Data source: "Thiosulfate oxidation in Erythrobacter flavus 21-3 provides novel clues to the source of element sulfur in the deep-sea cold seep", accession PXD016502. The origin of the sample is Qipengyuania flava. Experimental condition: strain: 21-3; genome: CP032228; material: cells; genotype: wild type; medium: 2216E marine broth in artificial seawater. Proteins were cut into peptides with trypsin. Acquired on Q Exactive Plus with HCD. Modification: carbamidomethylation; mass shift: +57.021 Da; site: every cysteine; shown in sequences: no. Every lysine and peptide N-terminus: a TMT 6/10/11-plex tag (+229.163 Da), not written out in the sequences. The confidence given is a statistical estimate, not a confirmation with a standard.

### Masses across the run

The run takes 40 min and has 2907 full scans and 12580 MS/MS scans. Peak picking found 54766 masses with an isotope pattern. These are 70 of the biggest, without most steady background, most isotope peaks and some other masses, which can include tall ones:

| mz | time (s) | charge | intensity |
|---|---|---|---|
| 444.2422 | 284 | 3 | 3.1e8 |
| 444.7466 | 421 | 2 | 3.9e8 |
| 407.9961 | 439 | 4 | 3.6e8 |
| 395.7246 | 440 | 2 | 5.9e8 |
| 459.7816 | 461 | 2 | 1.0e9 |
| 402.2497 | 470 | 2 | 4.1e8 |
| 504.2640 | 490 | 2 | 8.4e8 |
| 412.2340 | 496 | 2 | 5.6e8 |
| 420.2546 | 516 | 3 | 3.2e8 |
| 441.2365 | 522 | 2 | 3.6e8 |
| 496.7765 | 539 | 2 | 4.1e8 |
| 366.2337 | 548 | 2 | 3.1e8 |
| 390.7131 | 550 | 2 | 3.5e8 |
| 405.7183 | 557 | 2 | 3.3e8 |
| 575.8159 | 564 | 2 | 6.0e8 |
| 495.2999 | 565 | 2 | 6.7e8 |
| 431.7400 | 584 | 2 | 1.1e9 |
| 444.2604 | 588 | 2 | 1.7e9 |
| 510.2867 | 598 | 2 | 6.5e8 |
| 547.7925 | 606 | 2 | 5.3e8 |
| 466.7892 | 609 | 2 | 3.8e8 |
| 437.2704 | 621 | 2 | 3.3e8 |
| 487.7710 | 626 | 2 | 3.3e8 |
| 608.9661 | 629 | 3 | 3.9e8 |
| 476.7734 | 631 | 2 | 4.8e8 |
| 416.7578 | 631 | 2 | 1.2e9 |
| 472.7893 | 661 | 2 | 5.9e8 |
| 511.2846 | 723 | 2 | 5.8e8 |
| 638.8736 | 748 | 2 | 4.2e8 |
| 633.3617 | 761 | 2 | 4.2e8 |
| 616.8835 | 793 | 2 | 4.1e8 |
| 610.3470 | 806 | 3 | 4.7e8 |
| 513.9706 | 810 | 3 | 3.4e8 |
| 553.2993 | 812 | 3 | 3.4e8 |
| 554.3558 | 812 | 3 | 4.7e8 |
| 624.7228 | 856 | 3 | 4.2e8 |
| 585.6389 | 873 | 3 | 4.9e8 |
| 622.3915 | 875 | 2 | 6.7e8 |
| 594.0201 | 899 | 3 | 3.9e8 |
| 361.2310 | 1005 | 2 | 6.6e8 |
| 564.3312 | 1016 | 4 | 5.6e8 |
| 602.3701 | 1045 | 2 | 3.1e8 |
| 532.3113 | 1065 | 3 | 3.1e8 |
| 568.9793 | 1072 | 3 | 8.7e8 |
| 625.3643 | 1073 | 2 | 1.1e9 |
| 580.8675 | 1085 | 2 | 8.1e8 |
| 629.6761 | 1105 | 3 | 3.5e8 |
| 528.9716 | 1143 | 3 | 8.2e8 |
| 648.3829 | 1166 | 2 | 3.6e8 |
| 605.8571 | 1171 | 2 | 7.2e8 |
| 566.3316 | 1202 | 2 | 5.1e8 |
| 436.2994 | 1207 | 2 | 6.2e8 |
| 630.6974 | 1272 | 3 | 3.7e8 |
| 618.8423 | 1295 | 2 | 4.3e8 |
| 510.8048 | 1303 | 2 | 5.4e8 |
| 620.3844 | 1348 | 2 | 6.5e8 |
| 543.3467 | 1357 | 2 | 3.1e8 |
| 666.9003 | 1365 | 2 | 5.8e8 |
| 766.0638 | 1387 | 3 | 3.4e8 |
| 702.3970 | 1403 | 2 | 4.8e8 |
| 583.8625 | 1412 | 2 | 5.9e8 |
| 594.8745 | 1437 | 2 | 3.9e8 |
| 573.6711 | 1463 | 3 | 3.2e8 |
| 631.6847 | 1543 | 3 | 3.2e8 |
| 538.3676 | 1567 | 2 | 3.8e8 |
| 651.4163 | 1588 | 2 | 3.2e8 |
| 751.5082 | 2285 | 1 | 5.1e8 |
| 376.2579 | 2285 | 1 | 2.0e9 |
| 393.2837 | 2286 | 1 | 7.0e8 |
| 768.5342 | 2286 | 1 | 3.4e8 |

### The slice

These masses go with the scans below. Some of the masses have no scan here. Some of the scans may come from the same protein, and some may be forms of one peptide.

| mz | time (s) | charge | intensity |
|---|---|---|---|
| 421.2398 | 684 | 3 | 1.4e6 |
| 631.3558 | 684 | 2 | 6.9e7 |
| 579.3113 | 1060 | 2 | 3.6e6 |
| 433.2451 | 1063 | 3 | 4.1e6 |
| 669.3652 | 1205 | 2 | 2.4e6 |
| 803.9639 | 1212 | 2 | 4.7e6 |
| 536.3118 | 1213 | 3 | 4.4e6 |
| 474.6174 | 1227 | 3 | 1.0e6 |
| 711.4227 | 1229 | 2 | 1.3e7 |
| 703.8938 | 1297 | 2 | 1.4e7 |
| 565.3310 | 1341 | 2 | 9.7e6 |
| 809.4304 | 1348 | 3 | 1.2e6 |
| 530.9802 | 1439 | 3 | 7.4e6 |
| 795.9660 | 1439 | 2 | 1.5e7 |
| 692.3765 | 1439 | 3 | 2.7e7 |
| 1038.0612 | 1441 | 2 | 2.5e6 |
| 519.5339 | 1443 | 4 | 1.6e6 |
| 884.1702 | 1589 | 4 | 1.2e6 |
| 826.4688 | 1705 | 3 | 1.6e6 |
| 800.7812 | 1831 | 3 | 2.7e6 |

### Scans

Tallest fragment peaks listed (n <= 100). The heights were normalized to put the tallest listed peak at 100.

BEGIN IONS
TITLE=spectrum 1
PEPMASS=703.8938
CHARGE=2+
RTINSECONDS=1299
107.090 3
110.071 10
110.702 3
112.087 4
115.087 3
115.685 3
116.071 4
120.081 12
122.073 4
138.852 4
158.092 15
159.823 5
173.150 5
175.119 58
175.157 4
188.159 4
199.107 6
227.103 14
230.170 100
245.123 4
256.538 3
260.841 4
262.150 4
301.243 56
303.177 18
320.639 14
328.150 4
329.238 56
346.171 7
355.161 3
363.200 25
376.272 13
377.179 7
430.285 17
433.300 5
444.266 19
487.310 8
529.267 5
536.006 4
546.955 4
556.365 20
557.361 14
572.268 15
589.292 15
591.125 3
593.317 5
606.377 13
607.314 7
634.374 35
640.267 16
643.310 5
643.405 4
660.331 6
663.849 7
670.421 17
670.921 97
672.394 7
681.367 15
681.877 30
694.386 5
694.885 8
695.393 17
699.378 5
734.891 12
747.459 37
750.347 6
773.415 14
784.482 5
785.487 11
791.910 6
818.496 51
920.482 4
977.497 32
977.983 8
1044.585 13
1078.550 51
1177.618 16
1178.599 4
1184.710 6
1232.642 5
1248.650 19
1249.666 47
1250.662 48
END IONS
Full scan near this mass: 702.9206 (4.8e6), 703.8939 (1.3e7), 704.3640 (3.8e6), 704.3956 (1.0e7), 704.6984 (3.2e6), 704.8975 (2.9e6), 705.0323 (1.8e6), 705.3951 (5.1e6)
Sequences that fit:
- VTGFLAPETSR | 99%
Protein: Outer membrane protein assembly factor (D0Y83_07010, A0A5P6NF85, Qipengyuania flava)
Annotation:
175.119: y1
262.150: y2
363.200: y3
589.292: y5
660.331: y6
773.415: y7
920.482: y8
977.497: y9
1078.550: y10
329.238: b1
430.285: b2
487.310: b3
634.374: b4
747.459: b5
818.496: b6
1044.585: b8
158.092: y1-NH3
245.123: y2-NH3
346.171: y3-NH3
572.268: y5-NH3
301.243: a1
606.377: a4
694.885: precursor-H2O++
199.107: PE-CO internal
227.103: PE internal
328.150: PET internal
112.087: imm R-NH3
120.081: imm F
230.170: whole tag

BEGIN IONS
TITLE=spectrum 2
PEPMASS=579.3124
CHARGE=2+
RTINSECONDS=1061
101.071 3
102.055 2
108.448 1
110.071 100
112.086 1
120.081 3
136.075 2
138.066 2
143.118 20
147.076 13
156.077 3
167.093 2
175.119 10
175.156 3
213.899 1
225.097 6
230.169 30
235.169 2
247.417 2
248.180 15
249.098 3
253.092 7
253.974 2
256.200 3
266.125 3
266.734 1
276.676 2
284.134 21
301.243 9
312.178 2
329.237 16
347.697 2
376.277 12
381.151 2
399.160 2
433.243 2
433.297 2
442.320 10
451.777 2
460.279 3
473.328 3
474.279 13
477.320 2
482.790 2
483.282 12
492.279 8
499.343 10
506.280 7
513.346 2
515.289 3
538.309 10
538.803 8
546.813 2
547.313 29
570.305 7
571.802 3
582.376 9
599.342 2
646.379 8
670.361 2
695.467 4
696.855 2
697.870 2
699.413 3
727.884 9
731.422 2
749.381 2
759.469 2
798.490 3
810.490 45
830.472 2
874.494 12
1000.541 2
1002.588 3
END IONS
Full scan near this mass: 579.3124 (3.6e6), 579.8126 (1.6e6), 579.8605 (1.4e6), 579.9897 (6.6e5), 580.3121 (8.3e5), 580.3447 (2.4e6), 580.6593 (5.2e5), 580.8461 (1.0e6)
Sequences that fit:
- VLGM[+15.9949]LDHQ | 99%
Protein: Acyl-CoA dehydrogenase (D0Y83_00775, A0A222ERR3, Qipengyuania flava)
Annotation:
147.076: y1
284.134: y2
399.160: y3
329.237: b1
442.320: b2
499.343: b3
646.379: b4
759.469: b5
874.494: b6
506.280: b7++
266.125: y2-H2O
381.151: y3-H2O
582.376: b4-CH4SO
695.467: b5-CH4SO
810.490: b6-CH4SO
301.243: a1
547.313: precursor-CH4SO++
570.305: precursor-H2O++
101.071: imm Q
110.071: imm H
230.169: whole tag

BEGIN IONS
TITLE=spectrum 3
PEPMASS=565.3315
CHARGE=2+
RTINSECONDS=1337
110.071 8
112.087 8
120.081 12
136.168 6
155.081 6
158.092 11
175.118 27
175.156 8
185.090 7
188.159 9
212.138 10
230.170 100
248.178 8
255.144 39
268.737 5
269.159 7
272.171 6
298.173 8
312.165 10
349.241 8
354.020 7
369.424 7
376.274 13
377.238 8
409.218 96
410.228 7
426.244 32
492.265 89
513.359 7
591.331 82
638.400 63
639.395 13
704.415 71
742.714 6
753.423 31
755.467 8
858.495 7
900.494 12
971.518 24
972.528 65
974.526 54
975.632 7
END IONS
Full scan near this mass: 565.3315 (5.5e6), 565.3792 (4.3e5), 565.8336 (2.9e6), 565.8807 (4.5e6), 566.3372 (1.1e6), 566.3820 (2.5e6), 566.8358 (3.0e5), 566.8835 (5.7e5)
Sequences that fit:
- FDVIPGPR | 99%
Protein: Outer membrane protein assembly factor (D0Y83_07010, A0A5P6NF85, Qipengyuania flava)
Annotation:
175.118: y1
272.171: y2
426.244: y4
638.400: y6
753.423: y7
377.238: b1
492.265: b2
591.331: b3
704.415: b4
858.495: b6
158.092: y1-NH3
255.144: y2-NH3
312.165: y3-NH3
409.218: y4-NH3
349.241: a1
155.081: PG internal
112.087: imm R-NH3
120.081: imm F
230.170: whole tag

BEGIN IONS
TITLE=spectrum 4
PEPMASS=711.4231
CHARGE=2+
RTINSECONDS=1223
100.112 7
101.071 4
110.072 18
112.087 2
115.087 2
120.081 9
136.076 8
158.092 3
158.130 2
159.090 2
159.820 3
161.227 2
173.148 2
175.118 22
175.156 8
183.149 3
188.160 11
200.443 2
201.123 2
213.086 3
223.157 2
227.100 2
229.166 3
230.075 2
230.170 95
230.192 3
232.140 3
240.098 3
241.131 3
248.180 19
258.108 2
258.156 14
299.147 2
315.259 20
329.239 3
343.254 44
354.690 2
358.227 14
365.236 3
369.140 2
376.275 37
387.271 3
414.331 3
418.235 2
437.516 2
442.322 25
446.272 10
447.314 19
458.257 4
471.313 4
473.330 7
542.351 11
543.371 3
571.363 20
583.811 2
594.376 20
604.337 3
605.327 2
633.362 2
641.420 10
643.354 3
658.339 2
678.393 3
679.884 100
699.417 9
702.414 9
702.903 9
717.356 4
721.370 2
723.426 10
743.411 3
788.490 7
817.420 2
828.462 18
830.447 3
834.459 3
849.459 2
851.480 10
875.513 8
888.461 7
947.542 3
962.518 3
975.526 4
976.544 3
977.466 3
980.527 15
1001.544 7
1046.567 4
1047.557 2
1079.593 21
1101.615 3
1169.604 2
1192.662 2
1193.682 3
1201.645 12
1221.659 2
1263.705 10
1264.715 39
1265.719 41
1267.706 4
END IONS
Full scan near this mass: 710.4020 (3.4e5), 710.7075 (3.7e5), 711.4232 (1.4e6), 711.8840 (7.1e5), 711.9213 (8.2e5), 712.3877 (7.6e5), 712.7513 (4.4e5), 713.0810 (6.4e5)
Sequences that fit:
- IVEQEFAK | 99%
Protein: a variant or close relative of Acyl-CoA dehydrogenase (D0Y83_00775, A0A222ERR3, Qipengyuania flava)
Annotation:
376.275: y1
447.314: y2
594.376: y3
723.426: y4
851.480: y5
980.527: y6
1079.593: y7
343.254: b1
442.322: b2
571.363: b3
699.417: b4
828.462: b5
975.526: b6
1046.567: b7
834.459: y5-NH3
962.518: y6-H2O
315.259: a1
414.331: a2
543.371: a3
947.542: a6
702.414: precursor-H2O++
702.903: precursor-NH3++
101.071: imm Q
120.081: imm F
230.170: whole tag
Probable second peptide in the scan: QLAVFSPEM[+15.9949]R/2 at m/z 711.89, with y1 175.118, b2 471.313, b3 542.351, b4 641.420, b5 788.490, b6 875.513, b8 1101.615

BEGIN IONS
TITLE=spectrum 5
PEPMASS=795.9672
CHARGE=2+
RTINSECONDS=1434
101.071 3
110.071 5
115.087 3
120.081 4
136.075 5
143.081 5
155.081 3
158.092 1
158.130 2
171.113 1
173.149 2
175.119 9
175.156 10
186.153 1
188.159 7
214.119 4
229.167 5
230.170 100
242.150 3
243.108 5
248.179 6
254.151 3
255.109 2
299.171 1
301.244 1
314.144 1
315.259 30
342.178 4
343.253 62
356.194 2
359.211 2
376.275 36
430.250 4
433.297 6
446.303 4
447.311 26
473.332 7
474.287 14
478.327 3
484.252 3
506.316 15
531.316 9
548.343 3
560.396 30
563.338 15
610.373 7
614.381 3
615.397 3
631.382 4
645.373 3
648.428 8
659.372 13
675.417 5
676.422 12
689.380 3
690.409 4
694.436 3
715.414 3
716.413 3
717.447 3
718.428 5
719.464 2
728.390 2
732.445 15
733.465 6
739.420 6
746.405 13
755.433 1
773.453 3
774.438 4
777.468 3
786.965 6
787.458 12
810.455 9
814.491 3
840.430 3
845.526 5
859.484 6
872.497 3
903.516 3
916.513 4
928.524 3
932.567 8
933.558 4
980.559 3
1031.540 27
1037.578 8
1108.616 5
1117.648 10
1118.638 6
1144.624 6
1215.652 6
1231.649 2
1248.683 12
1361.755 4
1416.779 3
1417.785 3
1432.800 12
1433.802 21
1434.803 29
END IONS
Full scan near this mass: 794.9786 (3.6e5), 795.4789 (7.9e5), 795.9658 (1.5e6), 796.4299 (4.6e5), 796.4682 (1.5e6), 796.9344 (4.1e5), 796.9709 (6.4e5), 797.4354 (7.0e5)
Sequences that fit:
- LMGQSLGDIAK | 99%
Protein: Acyl-CoA dehydrogenase (D0Y83_00775, A0A222ERR3, Qipengyuania flava)
Annotation:
376.275: y1
447.311: y2
560.396: y3
675.417: y4
732.445: y5
845.526: y6
932.567: y7
1117.648: y9
1248.683: y10
343.253: b1
474.287: b2
531.316: b3
659.372: b4
746.405: b5
859.484: b6
916.513: b7
1031.540: b8
1144.624: b9
1215.652: b10
715.414: y5-NH3
1231.649: y10-NH3
728.390: b5-H2O
315.259: a1
446.303: a2
631.382: a4
786.965: precursor-H2O++
787.458: precursor-NH3++
171.113: LG internal
101.071: imm Q
230.170: whole tag

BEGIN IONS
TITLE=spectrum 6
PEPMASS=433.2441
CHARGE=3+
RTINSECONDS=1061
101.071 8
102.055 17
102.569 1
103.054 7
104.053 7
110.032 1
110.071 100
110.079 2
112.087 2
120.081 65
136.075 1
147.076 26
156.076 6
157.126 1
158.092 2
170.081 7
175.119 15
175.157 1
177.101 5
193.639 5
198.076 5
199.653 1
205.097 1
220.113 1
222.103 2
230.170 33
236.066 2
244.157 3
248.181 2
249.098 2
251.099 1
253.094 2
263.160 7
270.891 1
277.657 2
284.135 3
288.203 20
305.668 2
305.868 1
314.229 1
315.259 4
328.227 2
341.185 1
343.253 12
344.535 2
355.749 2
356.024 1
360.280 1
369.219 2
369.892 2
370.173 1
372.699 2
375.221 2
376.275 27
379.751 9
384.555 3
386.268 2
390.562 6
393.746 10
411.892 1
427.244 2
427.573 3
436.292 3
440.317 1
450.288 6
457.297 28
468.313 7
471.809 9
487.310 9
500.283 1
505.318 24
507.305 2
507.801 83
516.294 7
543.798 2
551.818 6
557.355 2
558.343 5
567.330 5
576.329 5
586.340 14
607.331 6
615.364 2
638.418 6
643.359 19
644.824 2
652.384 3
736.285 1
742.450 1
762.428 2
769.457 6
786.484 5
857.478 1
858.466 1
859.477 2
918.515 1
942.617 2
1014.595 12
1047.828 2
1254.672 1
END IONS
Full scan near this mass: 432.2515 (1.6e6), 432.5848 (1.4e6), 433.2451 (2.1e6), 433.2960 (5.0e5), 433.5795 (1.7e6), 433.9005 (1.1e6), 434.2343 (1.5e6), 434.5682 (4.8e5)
Compared with scan 2, the neutral mass is about 140.10 Da heavier. Shared peaks include scan 2's y1 and y2. Shifted by that mass, divided by the ion's charge: that scan's b4 to 786.484 (b5 here), b6 to 1014.595 (b7 here), b7++ to 576.329 (b8++ here).
Sequences that fit:
- RVLGMLDHQ | 95%
Protein: Acyl-CoA dehydrogenase (D0Y83_00775, A0A222ERR3, Qipengyuania flava)
Annotation:
147.076: y1
284.135: y2
386.268: b1
193.639: b1++
328.227: b4++
786.484: b5
393.746: b5++
450.288: b6++
1014.595: b7
507.801: b7++
576.329: b8++
468.313: b2-NH3
638.418: b4-NH3
769.457: b5-NH3
567.330: b8-H2O++
427.244: precursor-H2O+++
427.573: precursor-NH3+++
101.071: imm Q
104.053: imm M
110.071: imm H
112.087: imm R-NH3
230.170: whole tag

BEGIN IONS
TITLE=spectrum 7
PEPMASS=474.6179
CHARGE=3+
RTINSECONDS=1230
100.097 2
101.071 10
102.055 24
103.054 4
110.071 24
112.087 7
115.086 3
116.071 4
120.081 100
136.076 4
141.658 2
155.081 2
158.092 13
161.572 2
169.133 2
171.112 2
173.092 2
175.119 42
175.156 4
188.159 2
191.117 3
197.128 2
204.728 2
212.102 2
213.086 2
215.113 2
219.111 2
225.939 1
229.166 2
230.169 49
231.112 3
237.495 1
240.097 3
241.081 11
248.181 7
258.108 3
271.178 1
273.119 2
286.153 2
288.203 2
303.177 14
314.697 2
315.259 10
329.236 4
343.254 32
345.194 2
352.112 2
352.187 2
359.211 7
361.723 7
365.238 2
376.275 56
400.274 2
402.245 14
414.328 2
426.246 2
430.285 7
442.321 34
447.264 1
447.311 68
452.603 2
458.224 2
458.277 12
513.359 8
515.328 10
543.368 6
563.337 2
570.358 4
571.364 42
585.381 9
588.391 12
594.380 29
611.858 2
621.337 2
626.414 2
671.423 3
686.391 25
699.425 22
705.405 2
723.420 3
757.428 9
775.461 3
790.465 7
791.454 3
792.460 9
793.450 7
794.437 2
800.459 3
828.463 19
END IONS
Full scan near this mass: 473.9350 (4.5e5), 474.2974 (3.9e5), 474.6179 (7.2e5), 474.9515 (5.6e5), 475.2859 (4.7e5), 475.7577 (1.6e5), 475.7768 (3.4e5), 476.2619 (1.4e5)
Same neutral mass as scan 4, at another charge and at about the same time. The peaks in common include scan 4's b2, b3, b4, b5, y1, y2, y3 and y4.
Sequences that fit:
- IVEQEFAK | 98%
Protein: a variant or close relative of Acyl-CoA dehydrogenase (D0Y83_00775, A0A222ERR3, Qipengyuania flava)
Annotation:
376.275: y1
447.311: y2
594.380: y3
723.420: y4
426.246: y5++
343.254: b1
442.321: b2
571.364: b3
699.425: b4
828.463: b5
430.285: y2-NH3
705.405: y4-H2O
315.259: a1
414.328: a2
543.368: a3
671.423: a4
191.117: FA-CO internal
219.111: FA internal
240.097: EQ-H2O internal
258.108: EQ internal
101.071: imm Q
102.055: imm E
120.081: imm F
230.169: whole tag

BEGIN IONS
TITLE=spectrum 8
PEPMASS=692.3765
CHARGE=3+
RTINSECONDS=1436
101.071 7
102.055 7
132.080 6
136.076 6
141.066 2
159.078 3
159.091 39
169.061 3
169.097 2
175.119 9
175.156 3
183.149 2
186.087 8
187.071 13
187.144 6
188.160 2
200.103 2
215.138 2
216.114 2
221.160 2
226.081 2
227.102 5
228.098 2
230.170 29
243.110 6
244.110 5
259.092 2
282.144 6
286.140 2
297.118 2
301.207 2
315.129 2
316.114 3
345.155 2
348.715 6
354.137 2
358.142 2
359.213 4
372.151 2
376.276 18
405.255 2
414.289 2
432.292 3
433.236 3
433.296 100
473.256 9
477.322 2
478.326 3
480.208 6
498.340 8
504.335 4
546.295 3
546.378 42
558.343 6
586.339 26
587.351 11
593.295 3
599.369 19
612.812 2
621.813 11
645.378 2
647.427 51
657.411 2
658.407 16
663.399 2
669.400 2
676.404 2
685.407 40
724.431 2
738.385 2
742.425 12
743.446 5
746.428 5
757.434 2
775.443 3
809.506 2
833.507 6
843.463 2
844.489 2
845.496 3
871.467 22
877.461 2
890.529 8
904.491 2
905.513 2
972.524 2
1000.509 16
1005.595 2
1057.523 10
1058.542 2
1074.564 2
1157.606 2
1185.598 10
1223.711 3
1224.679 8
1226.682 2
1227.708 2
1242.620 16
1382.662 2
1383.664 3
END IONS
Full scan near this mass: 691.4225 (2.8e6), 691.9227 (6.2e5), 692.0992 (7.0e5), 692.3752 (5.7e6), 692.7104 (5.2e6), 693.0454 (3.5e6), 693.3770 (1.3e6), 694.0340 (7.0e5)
Sequences that fit:
- ENLVGEEGQGWTIGK | 99%
Protein: Acyl-CoA dehydrogenase (D0Y83_00775, A0A222ERR3, Qipengyuania flava)
Annotation:
376.276: y1
433.296: y2
546.378: y3
647.427: y4
833.507: y5
890.529: y6
359.213: b1
473.256: b2
586.339: b3
685.407: b4
742.425: b5
871.467: b6
1000.509: b7
1057.523: b8
1185.598: b9
1242.620: b10
558.343: a3
657.411: a4
972.524: a7
1157.606: a9
159.078: GE-CO internal
169.061: GE-H2O internal
186.087: GQ internal
187.071: GE internal
187.144: TI-CO internal
215.138: TI internal
216.114: GW-CO internal
243.110: GQG internal
244.110: GW internal
259.092: EE internal
286.140: VGE internal
297.118: EGQ-H2O internal
315.129: EGQ internal
316.114: GEE internal
345.155: GWT internal
372.151: EGQG internal
101.071: imm Q
102.055: imm E
159.091: imm W
230.170: whole tag

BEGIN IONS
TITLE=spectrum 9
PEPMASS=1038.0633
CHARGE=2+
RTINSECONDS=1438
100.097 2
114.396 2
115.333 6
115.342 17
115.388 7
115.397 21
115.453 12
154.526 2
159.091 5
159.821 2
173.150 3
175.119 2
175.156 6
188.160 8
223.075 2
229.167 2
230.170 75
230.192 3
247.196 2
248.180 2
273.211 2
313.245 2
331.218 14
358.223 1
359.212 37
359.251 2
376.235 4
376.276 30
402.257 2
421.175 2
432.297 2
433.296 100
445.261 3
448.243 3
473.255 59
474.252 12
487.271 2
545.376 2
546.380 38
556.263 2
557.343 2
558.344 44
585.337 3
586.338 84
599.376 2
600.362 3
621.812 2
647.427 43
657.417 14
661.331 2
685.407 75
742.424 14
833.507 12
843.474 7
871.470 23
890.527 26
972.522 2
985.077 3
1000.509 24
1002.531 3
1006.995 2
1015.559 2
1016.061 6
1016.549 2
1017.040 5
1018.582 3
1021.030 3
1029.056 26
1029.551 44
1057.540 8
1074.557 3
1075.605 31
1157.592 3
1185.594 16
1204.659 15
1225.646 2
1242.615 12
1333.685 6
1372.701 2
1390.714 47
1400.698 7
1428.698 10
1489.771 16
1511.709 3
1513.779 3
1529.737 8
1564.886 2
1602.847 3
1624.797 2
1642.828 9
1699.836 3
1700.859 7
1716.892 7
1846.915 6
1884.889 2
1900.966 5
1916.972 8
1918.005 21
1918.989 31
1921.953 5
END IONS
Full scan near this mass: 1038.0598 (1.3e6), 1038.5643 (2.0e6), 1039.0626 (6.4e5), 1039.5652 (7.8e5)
The same neutral mass as scan 8, in a different charge state and at about the same time. Shared peaks include that scan's b9, b10, y1, y2, y3, y4, y5 and y6.
Sequences that fit:
- ENLVGEEGQGWTIGK | 99%
Protein: Acyl-CoA dehydrogenase (D0Y83_00775, A0A222ERR3, Qipengyuania flava)
Annotation:
376.276: y1
433.296: y2
546.380: y3
647.427: y4
833.507: y5
890.527: y6
1018.582: y7
1075.605: y8
1204.659: y9
1333.685: y10
1390.714: y11
1489.771: y12
1602.847: y13
1716.892: y14
359.212: b1
473.255: b2
586.338: b3
685.407: b4
742.424: b5
871.470: b6
1000.509: b7
1057.540: b8
1185.594: b9
1242.615: b10
1428.698: b11
1529.737: b12
1642.828: b13
1699.836: b14
359.251: y1-NH3
1372.701: y11-H2O
1624.797: b13-H2O
331.218: a1
445.261: a2
558.344: a3
843.474: a6
972.522: a7
1157.592: a9
1400.698: a11
1029.056: precursor-H2O++
1029.551: precursor-NH3++
159.091: imm W
230.170: whole tag

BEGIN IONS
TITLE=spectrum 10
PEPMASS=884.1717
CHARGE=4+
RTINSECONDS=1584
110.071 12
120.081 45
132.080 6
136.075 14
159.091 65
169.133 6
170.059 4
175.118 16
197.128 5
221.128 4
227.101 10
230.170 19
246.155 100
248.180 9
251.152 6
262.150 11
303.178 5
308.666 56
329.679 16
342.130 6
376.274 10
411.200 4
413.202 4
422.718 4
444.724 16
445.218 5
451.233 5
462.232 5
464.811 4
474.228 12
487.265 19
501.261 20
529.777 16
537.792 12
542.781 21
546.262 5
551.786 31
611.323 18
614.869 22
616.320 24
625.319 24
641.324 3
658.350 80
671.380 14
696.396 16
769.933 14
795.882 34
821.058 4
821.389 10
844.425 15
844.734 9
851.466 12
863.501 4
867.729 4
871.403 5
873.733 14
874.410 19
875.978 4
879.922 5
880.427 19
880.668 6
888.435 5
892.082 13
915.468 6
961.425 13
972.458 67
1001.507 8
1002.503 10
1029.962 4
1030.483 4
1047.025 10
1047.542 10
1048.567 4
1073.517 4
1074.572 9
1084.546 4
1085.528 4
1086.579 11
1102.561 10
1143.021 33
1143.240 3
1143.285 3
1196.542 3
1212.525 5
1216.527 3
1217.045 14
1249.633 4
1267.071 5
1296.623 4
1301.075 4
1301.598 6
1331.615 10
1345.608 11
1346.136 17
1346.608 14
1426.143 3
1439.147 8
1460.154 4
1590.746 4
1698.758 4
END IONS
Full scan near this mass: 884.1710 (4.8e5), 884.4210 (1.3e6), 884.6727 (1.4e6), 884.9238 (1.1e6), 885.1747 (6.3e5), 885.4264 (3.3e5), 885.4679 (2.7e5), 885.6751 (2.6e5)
Sequences that fit:
- RDDQSGLTFPEDWRPACEAASAWPVTDAR | 99%
Protein: peptidoglycan lytic exotransglycosylase (D0Y83_05180, A0A5P6NC27, Qipengyuania flava)
Annotation:
175.118: y1
246.155: y2
462.232: y4
658.350: y6
329.679: y6++
844.425: y7
422.718: y7++
915.468: y8
1002.503: y9
1073.517: y10
972.458: y17++
1029.962: y18++
1143.021: y20++
1267.071: y22++
251.152: b2++
616.320: b3
308.666: b3++
888.435: b6
444.724: b6++
1001.507: b7
501.261: b7++
1102.561: b8
551.786: b8++
1249.633: b9
625.319: b9++
1590.746: b12
795.882: b12++
821.058: b19+++
844.734: b20+++
873.733: b21+++
1345.608: b22++
641.324: y6-NH3
871.403: b6-NH3
1084.546: b8-H2O
1085.528: b8-NH3
542.781: b8-H2O++
1301.598: b21-NH3++
1074.572: a8
879.922: precursor-NH3++++
169.133: PV-CO internal
197.128: PV internal
227.101: PE internal
342.130: PED internal
413.202: PVTD internal
120.081: imm F
159.091: imm W
230.170: whole tag
821.389: b19+++ iso1

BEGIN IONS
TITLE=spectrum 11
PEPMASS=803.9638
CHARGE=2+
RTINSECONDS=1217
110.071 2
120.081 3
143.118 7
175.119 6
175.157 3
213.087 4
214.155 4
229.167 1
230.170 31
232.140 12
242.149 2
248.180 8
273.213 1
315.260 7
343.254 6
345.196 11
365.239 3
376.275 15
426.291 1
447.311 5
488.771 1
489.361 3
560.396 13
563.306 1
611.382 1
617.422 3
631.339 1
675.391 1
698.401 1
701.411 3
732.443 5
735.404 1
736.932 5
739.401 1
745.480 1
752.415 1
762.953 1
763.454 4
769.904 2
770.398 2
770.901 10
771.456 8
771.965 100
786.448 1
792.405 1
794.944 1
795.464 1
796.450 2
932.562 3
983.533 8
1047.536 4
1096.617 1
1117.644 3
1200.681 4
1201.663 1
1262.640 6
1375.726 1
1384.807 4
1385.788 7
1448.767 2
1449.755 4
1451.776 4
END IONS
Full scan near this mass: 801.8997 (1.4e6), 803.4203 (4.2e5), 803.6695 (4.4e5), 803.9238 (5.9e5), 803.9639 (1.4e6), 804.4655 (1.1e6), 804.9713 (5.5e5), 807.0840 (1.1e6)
Against scan 5, the neutral mass is about 15.99 Da heavier. The peaks in common include scan 5's b1, y1, y2, y3, y5, y7 and y9. Shifted by that mass: that scan's b8 to 1047.536.
Sequences that fit:
- LM[+15.9949]GQSLGDIAK | 99%
Protein: Acyl-CoA dehydrogenase (D0Y83_00775, A0A222ERR3, Qipengyuania flava)
Annotation:
376.275: y1
447.311: y2
560.396: y3
732.443: y5
932.562: y7
1117.644: y9
343.254: b1
1047.536: b8
1200.681: y10-CH4SO
426.291: b2-CH4SO
698.401: b5-CH4SO
983.533: b8-CH4SO
1096.617: b9-CH4SO
315.260: a1
771.965: precursor-CH4SO++
230.170: whole tag

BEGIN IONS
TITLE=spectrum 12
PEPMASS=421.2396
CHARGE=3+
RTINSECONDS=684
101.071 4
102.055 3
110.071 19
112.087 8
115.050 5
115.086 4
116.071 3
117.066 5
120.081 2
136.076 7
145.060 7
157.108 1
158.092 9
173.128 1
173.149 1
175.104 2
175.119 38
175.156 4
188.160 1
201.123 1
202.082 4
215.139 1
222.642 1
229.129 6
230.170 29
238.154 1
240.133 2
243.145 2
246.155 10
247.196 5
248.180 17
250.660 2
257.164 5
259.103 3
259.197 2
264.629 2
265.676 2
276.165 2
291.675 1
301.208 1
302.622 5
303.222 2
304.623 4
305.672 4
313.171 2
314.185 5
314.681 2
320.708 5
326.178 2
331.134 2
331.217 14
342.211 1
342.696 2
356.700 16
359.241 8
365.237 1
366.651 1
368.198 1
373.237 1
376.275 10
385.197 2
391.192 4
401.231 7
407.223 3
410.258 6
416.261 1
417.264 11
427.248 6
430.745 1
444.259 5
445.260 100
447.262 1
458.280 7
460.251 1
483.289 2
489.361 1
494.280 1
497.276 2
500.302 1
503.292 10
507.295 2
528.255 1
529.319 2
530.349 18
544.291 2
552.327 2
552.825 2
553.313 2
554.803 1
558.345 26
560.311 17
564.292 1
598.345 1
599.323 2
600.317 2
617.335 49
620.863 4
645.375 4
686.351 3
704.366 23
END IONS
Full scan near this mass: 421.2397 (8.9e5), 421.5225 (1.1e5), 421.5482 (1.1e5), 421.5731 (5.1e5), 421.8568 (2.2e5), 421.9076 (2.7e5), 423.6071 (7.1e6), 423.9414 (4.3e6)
Sequences that fit:
- TNISGGGSLAR | 99%
Protein: Acyl-CoA dehydrogenase (D0Y83_00775, A0A222ERR3, Qipengyuania flava)
Annotation:
175.119: y1
246.155: y2
359.241: y3
503.292: y5
560.311: y6
617.335: y7
704.366: y8
331.217: b1
445.260: b2
558.345: b3
645.375: b4
157.108: y1-H2O
158.092: y1-NH3
229.129: y2-NH3
342.211: y3-NH3
243.145: y5-H2O++
599.323: y7-H2O
686.351: y8-H2O
427.248: b2-H2O
303.222: a1
417.264: a2
530.349: a3
115.050: GG internal
117.066: SG-CO internal
145.060: SG internal
173.128: IS-CO internal
201.123: IS internal
202.082: SGG internal
259.103: SGGG internal
112.087: imm R-NH3
230.170: whole tag

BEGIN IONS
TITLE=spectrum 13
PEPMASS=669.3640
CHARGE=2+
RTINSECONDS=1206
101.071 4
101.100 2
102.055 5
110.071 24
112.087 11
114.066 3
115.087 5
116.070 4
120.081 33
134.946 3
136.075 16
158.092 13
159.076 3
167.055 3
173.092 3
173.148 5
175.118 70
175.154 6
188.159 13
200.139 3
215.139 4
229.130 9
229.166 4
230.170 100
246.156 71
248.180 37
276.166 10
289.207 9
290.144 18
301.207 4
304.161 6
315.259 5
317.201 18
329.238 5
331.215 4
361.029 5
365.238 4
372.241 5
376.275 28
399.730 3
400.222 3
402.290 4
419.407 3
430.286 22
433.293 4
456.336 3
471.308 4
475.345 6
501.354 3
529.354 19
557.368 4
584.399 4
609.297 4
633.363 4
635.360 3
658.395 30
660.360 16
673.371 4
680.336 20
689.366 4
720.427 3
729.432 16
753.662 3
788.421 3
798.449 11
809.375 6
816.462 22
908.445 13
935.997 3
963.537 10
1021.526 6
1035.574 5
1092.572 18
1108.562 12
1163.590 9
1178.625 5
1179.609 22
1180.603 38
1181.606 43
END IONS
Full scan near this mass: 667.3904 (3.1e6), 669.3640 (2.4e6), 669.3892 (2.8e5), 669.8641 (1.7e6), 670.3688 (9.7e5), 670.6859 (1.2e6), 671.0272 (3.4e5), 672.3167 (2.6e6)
Sequences that fit:
- SLVEASFEAR | 99%
Protein: Outer membrane protein assembly factor (D0Y83_07010, A0A5P6NF85, Qipengyuania flava)
Annotation:
175.118: y1
246.156: y2
609.297: y5
680.336: y6
809.375: y7
908.445: y8
1021.526: y9
317.201: b1
430.286: b2
529.354: b3
658.395: b4
729.432: b5
816.462: b6
963.537: b7
1092.572: b8
158.092: y1-NH3
229.130: y2-NH3
798.449: b6-H2O
289.207: a1
402.290: a2
501.354: a3
660.360: precursor-H2O++
159.076: AS internal
102.055: imm E
112.087: imm R-NH3
120.081: imm F
230.170: whole tag

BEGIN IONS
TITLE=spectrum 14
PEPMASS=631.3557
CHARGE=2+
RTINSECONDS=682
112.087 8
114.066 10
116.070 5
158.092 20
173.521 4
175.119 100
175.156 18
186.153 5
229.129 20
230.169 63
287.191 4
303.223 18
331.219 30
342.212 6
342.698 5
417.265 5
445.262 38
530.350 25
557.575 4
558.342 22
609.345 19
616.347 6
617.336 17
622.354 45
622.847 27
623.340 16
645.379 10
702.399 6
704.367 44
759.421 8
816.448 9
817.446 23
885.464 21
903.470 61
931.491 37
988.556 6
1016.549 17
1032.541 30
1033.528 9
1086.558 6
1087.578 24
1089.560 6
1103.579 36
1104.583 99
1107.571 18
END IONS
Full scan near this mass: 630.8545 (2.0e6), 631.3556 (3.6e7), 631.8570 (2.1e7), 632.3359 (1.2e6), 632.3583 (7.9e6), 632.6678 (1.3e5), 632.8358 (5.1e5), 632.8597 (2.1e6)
The same neutral mass as scan 12, in a different charge state and at about the same time. Recurring here: scan 12's b1, b2, b3, b4, y1, y7 and y8.
Sequences that fit:
- TNISGGGSLAR | 99%
Protein: Acyl-CoA dehydrogenase (D0Y83_00775, A0A222ERR3, Qipengyuania flava)
Annotation:
175.119: y1
617.336: y7
704.367: y8
817.446: y9
931.491: y10
331.219: b1
445.262: b2
558.342: b3
645.379: b4
702.399: b5
759.421: b6
816.448: b7
903.470: b8
1016.549: b9
1087.578: b10
158.092: y1-NH3
229.129: y2-NH3
342.212: y3-NH3
885.464: b8-H2O
303.223: a1
417.265: a2
530.350: a3
988.556: a9
622.354: precursor-H2O++
622.847: precursor-NH3++
112.087: imm R-NH3
230.169: whole tag

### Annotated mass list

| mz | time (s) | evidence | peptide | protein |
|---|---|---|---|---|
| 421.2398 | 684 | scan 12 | TNISGGGSLAR | Acyl-CoA dehydrogenase (A0A222ERR3) |
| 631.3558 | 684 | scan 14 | TNISGGGSLAR | Acyl-CoA dehydrogenase (A0A222ERR3) |
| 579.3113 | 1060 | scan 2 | VLGM[+15.9949]LDHQ | Acyl-CoA dehydrogenase (A0A222ERR3) |
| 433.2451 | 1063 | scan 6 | RVLGMLDHQ | Acyl-CoA dehydrogenase (A0A222ERR3) |
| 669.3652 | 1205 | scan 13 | SLVEASFEAR | Outer membrane protein assembly factor (A0A5P6NF85) |
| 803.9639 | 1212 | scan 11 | LM[+15.9949]GQSLGDIAK | Acyl-CoA dehydrogenase (A0A222ERR3) |
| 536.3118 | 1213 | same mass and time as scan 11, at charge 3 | LM[+15.9949]GQSLGDIAK | Acyl-CoA dehydrogenase (A0A222ERR3) |
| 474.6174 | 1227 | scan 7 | IVEQEFAK | a variant or close relative of Acyl-CoA dehydrogenase (A0A222ERR3) |
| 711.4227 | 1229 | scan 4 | IVEQEFAK | a variant or close relative of Acyl-CoA dehydrogenase (A0A222ERR3) |
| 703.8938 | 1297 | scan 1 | VTGFLAPETSR | Outer membrane protein assembly factor (A0A5P6NF85) |
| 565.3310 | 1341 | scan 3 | FDVIPGPR | Outer membrane protein assembly factor (A0A5P6NF85) |
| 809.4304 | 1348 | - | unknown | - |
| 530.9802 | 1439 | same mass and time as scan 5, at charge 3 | LMGQSLGDIAK | Acyl-CoA dehydrogenase (A0A222ERR3) |
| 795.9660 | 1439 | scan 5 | LMGQSLGDIAK | Acyl-CoA dehydrogenase (A0A222ERR3) |
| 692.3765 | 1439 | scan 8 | ENLVGEEGQGWTIGK | Acyl-CoA dehydrogenase (A0A222ERR3) |
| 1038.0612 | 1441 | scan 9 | ENLVGEEGQGWTIGK | Acyl-CoA dehydrogenase (A0A222ERR3) |
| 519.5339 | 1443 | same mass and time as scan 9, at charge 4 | ENLVGEEGQGWTIGK | Acyl-CoA dehydrogenase (A0A222ERR3) |
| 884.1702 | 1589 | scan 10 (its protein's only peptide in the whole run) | RDDQSGLTFPEDWRPACEAASAWPVTDAR | peptidoglycan lytic exotransglycosylase (A0A5P6NC27) (rests on one peptide) |
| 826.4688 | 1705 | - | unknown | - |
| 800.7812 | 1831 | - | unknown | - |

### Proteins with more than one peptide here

- Scans 1, 3 and 13: 3 peptides of Outer membrane protein assembly factor (D0Y83_07010, A0A5P6NF85, Qipengyuania flava). These scans cover residues 249-256, 573-583 and 663-672 of its 748 residues.
- Scans 2, 4, 5, 6, 7, 8, 9, 11, 12 and 14: 6 peptides of Acyl-CoA dehydrogenase (D0Y83_00775, A0A222ERR3, Qipengyuania flava) or of its close relatives.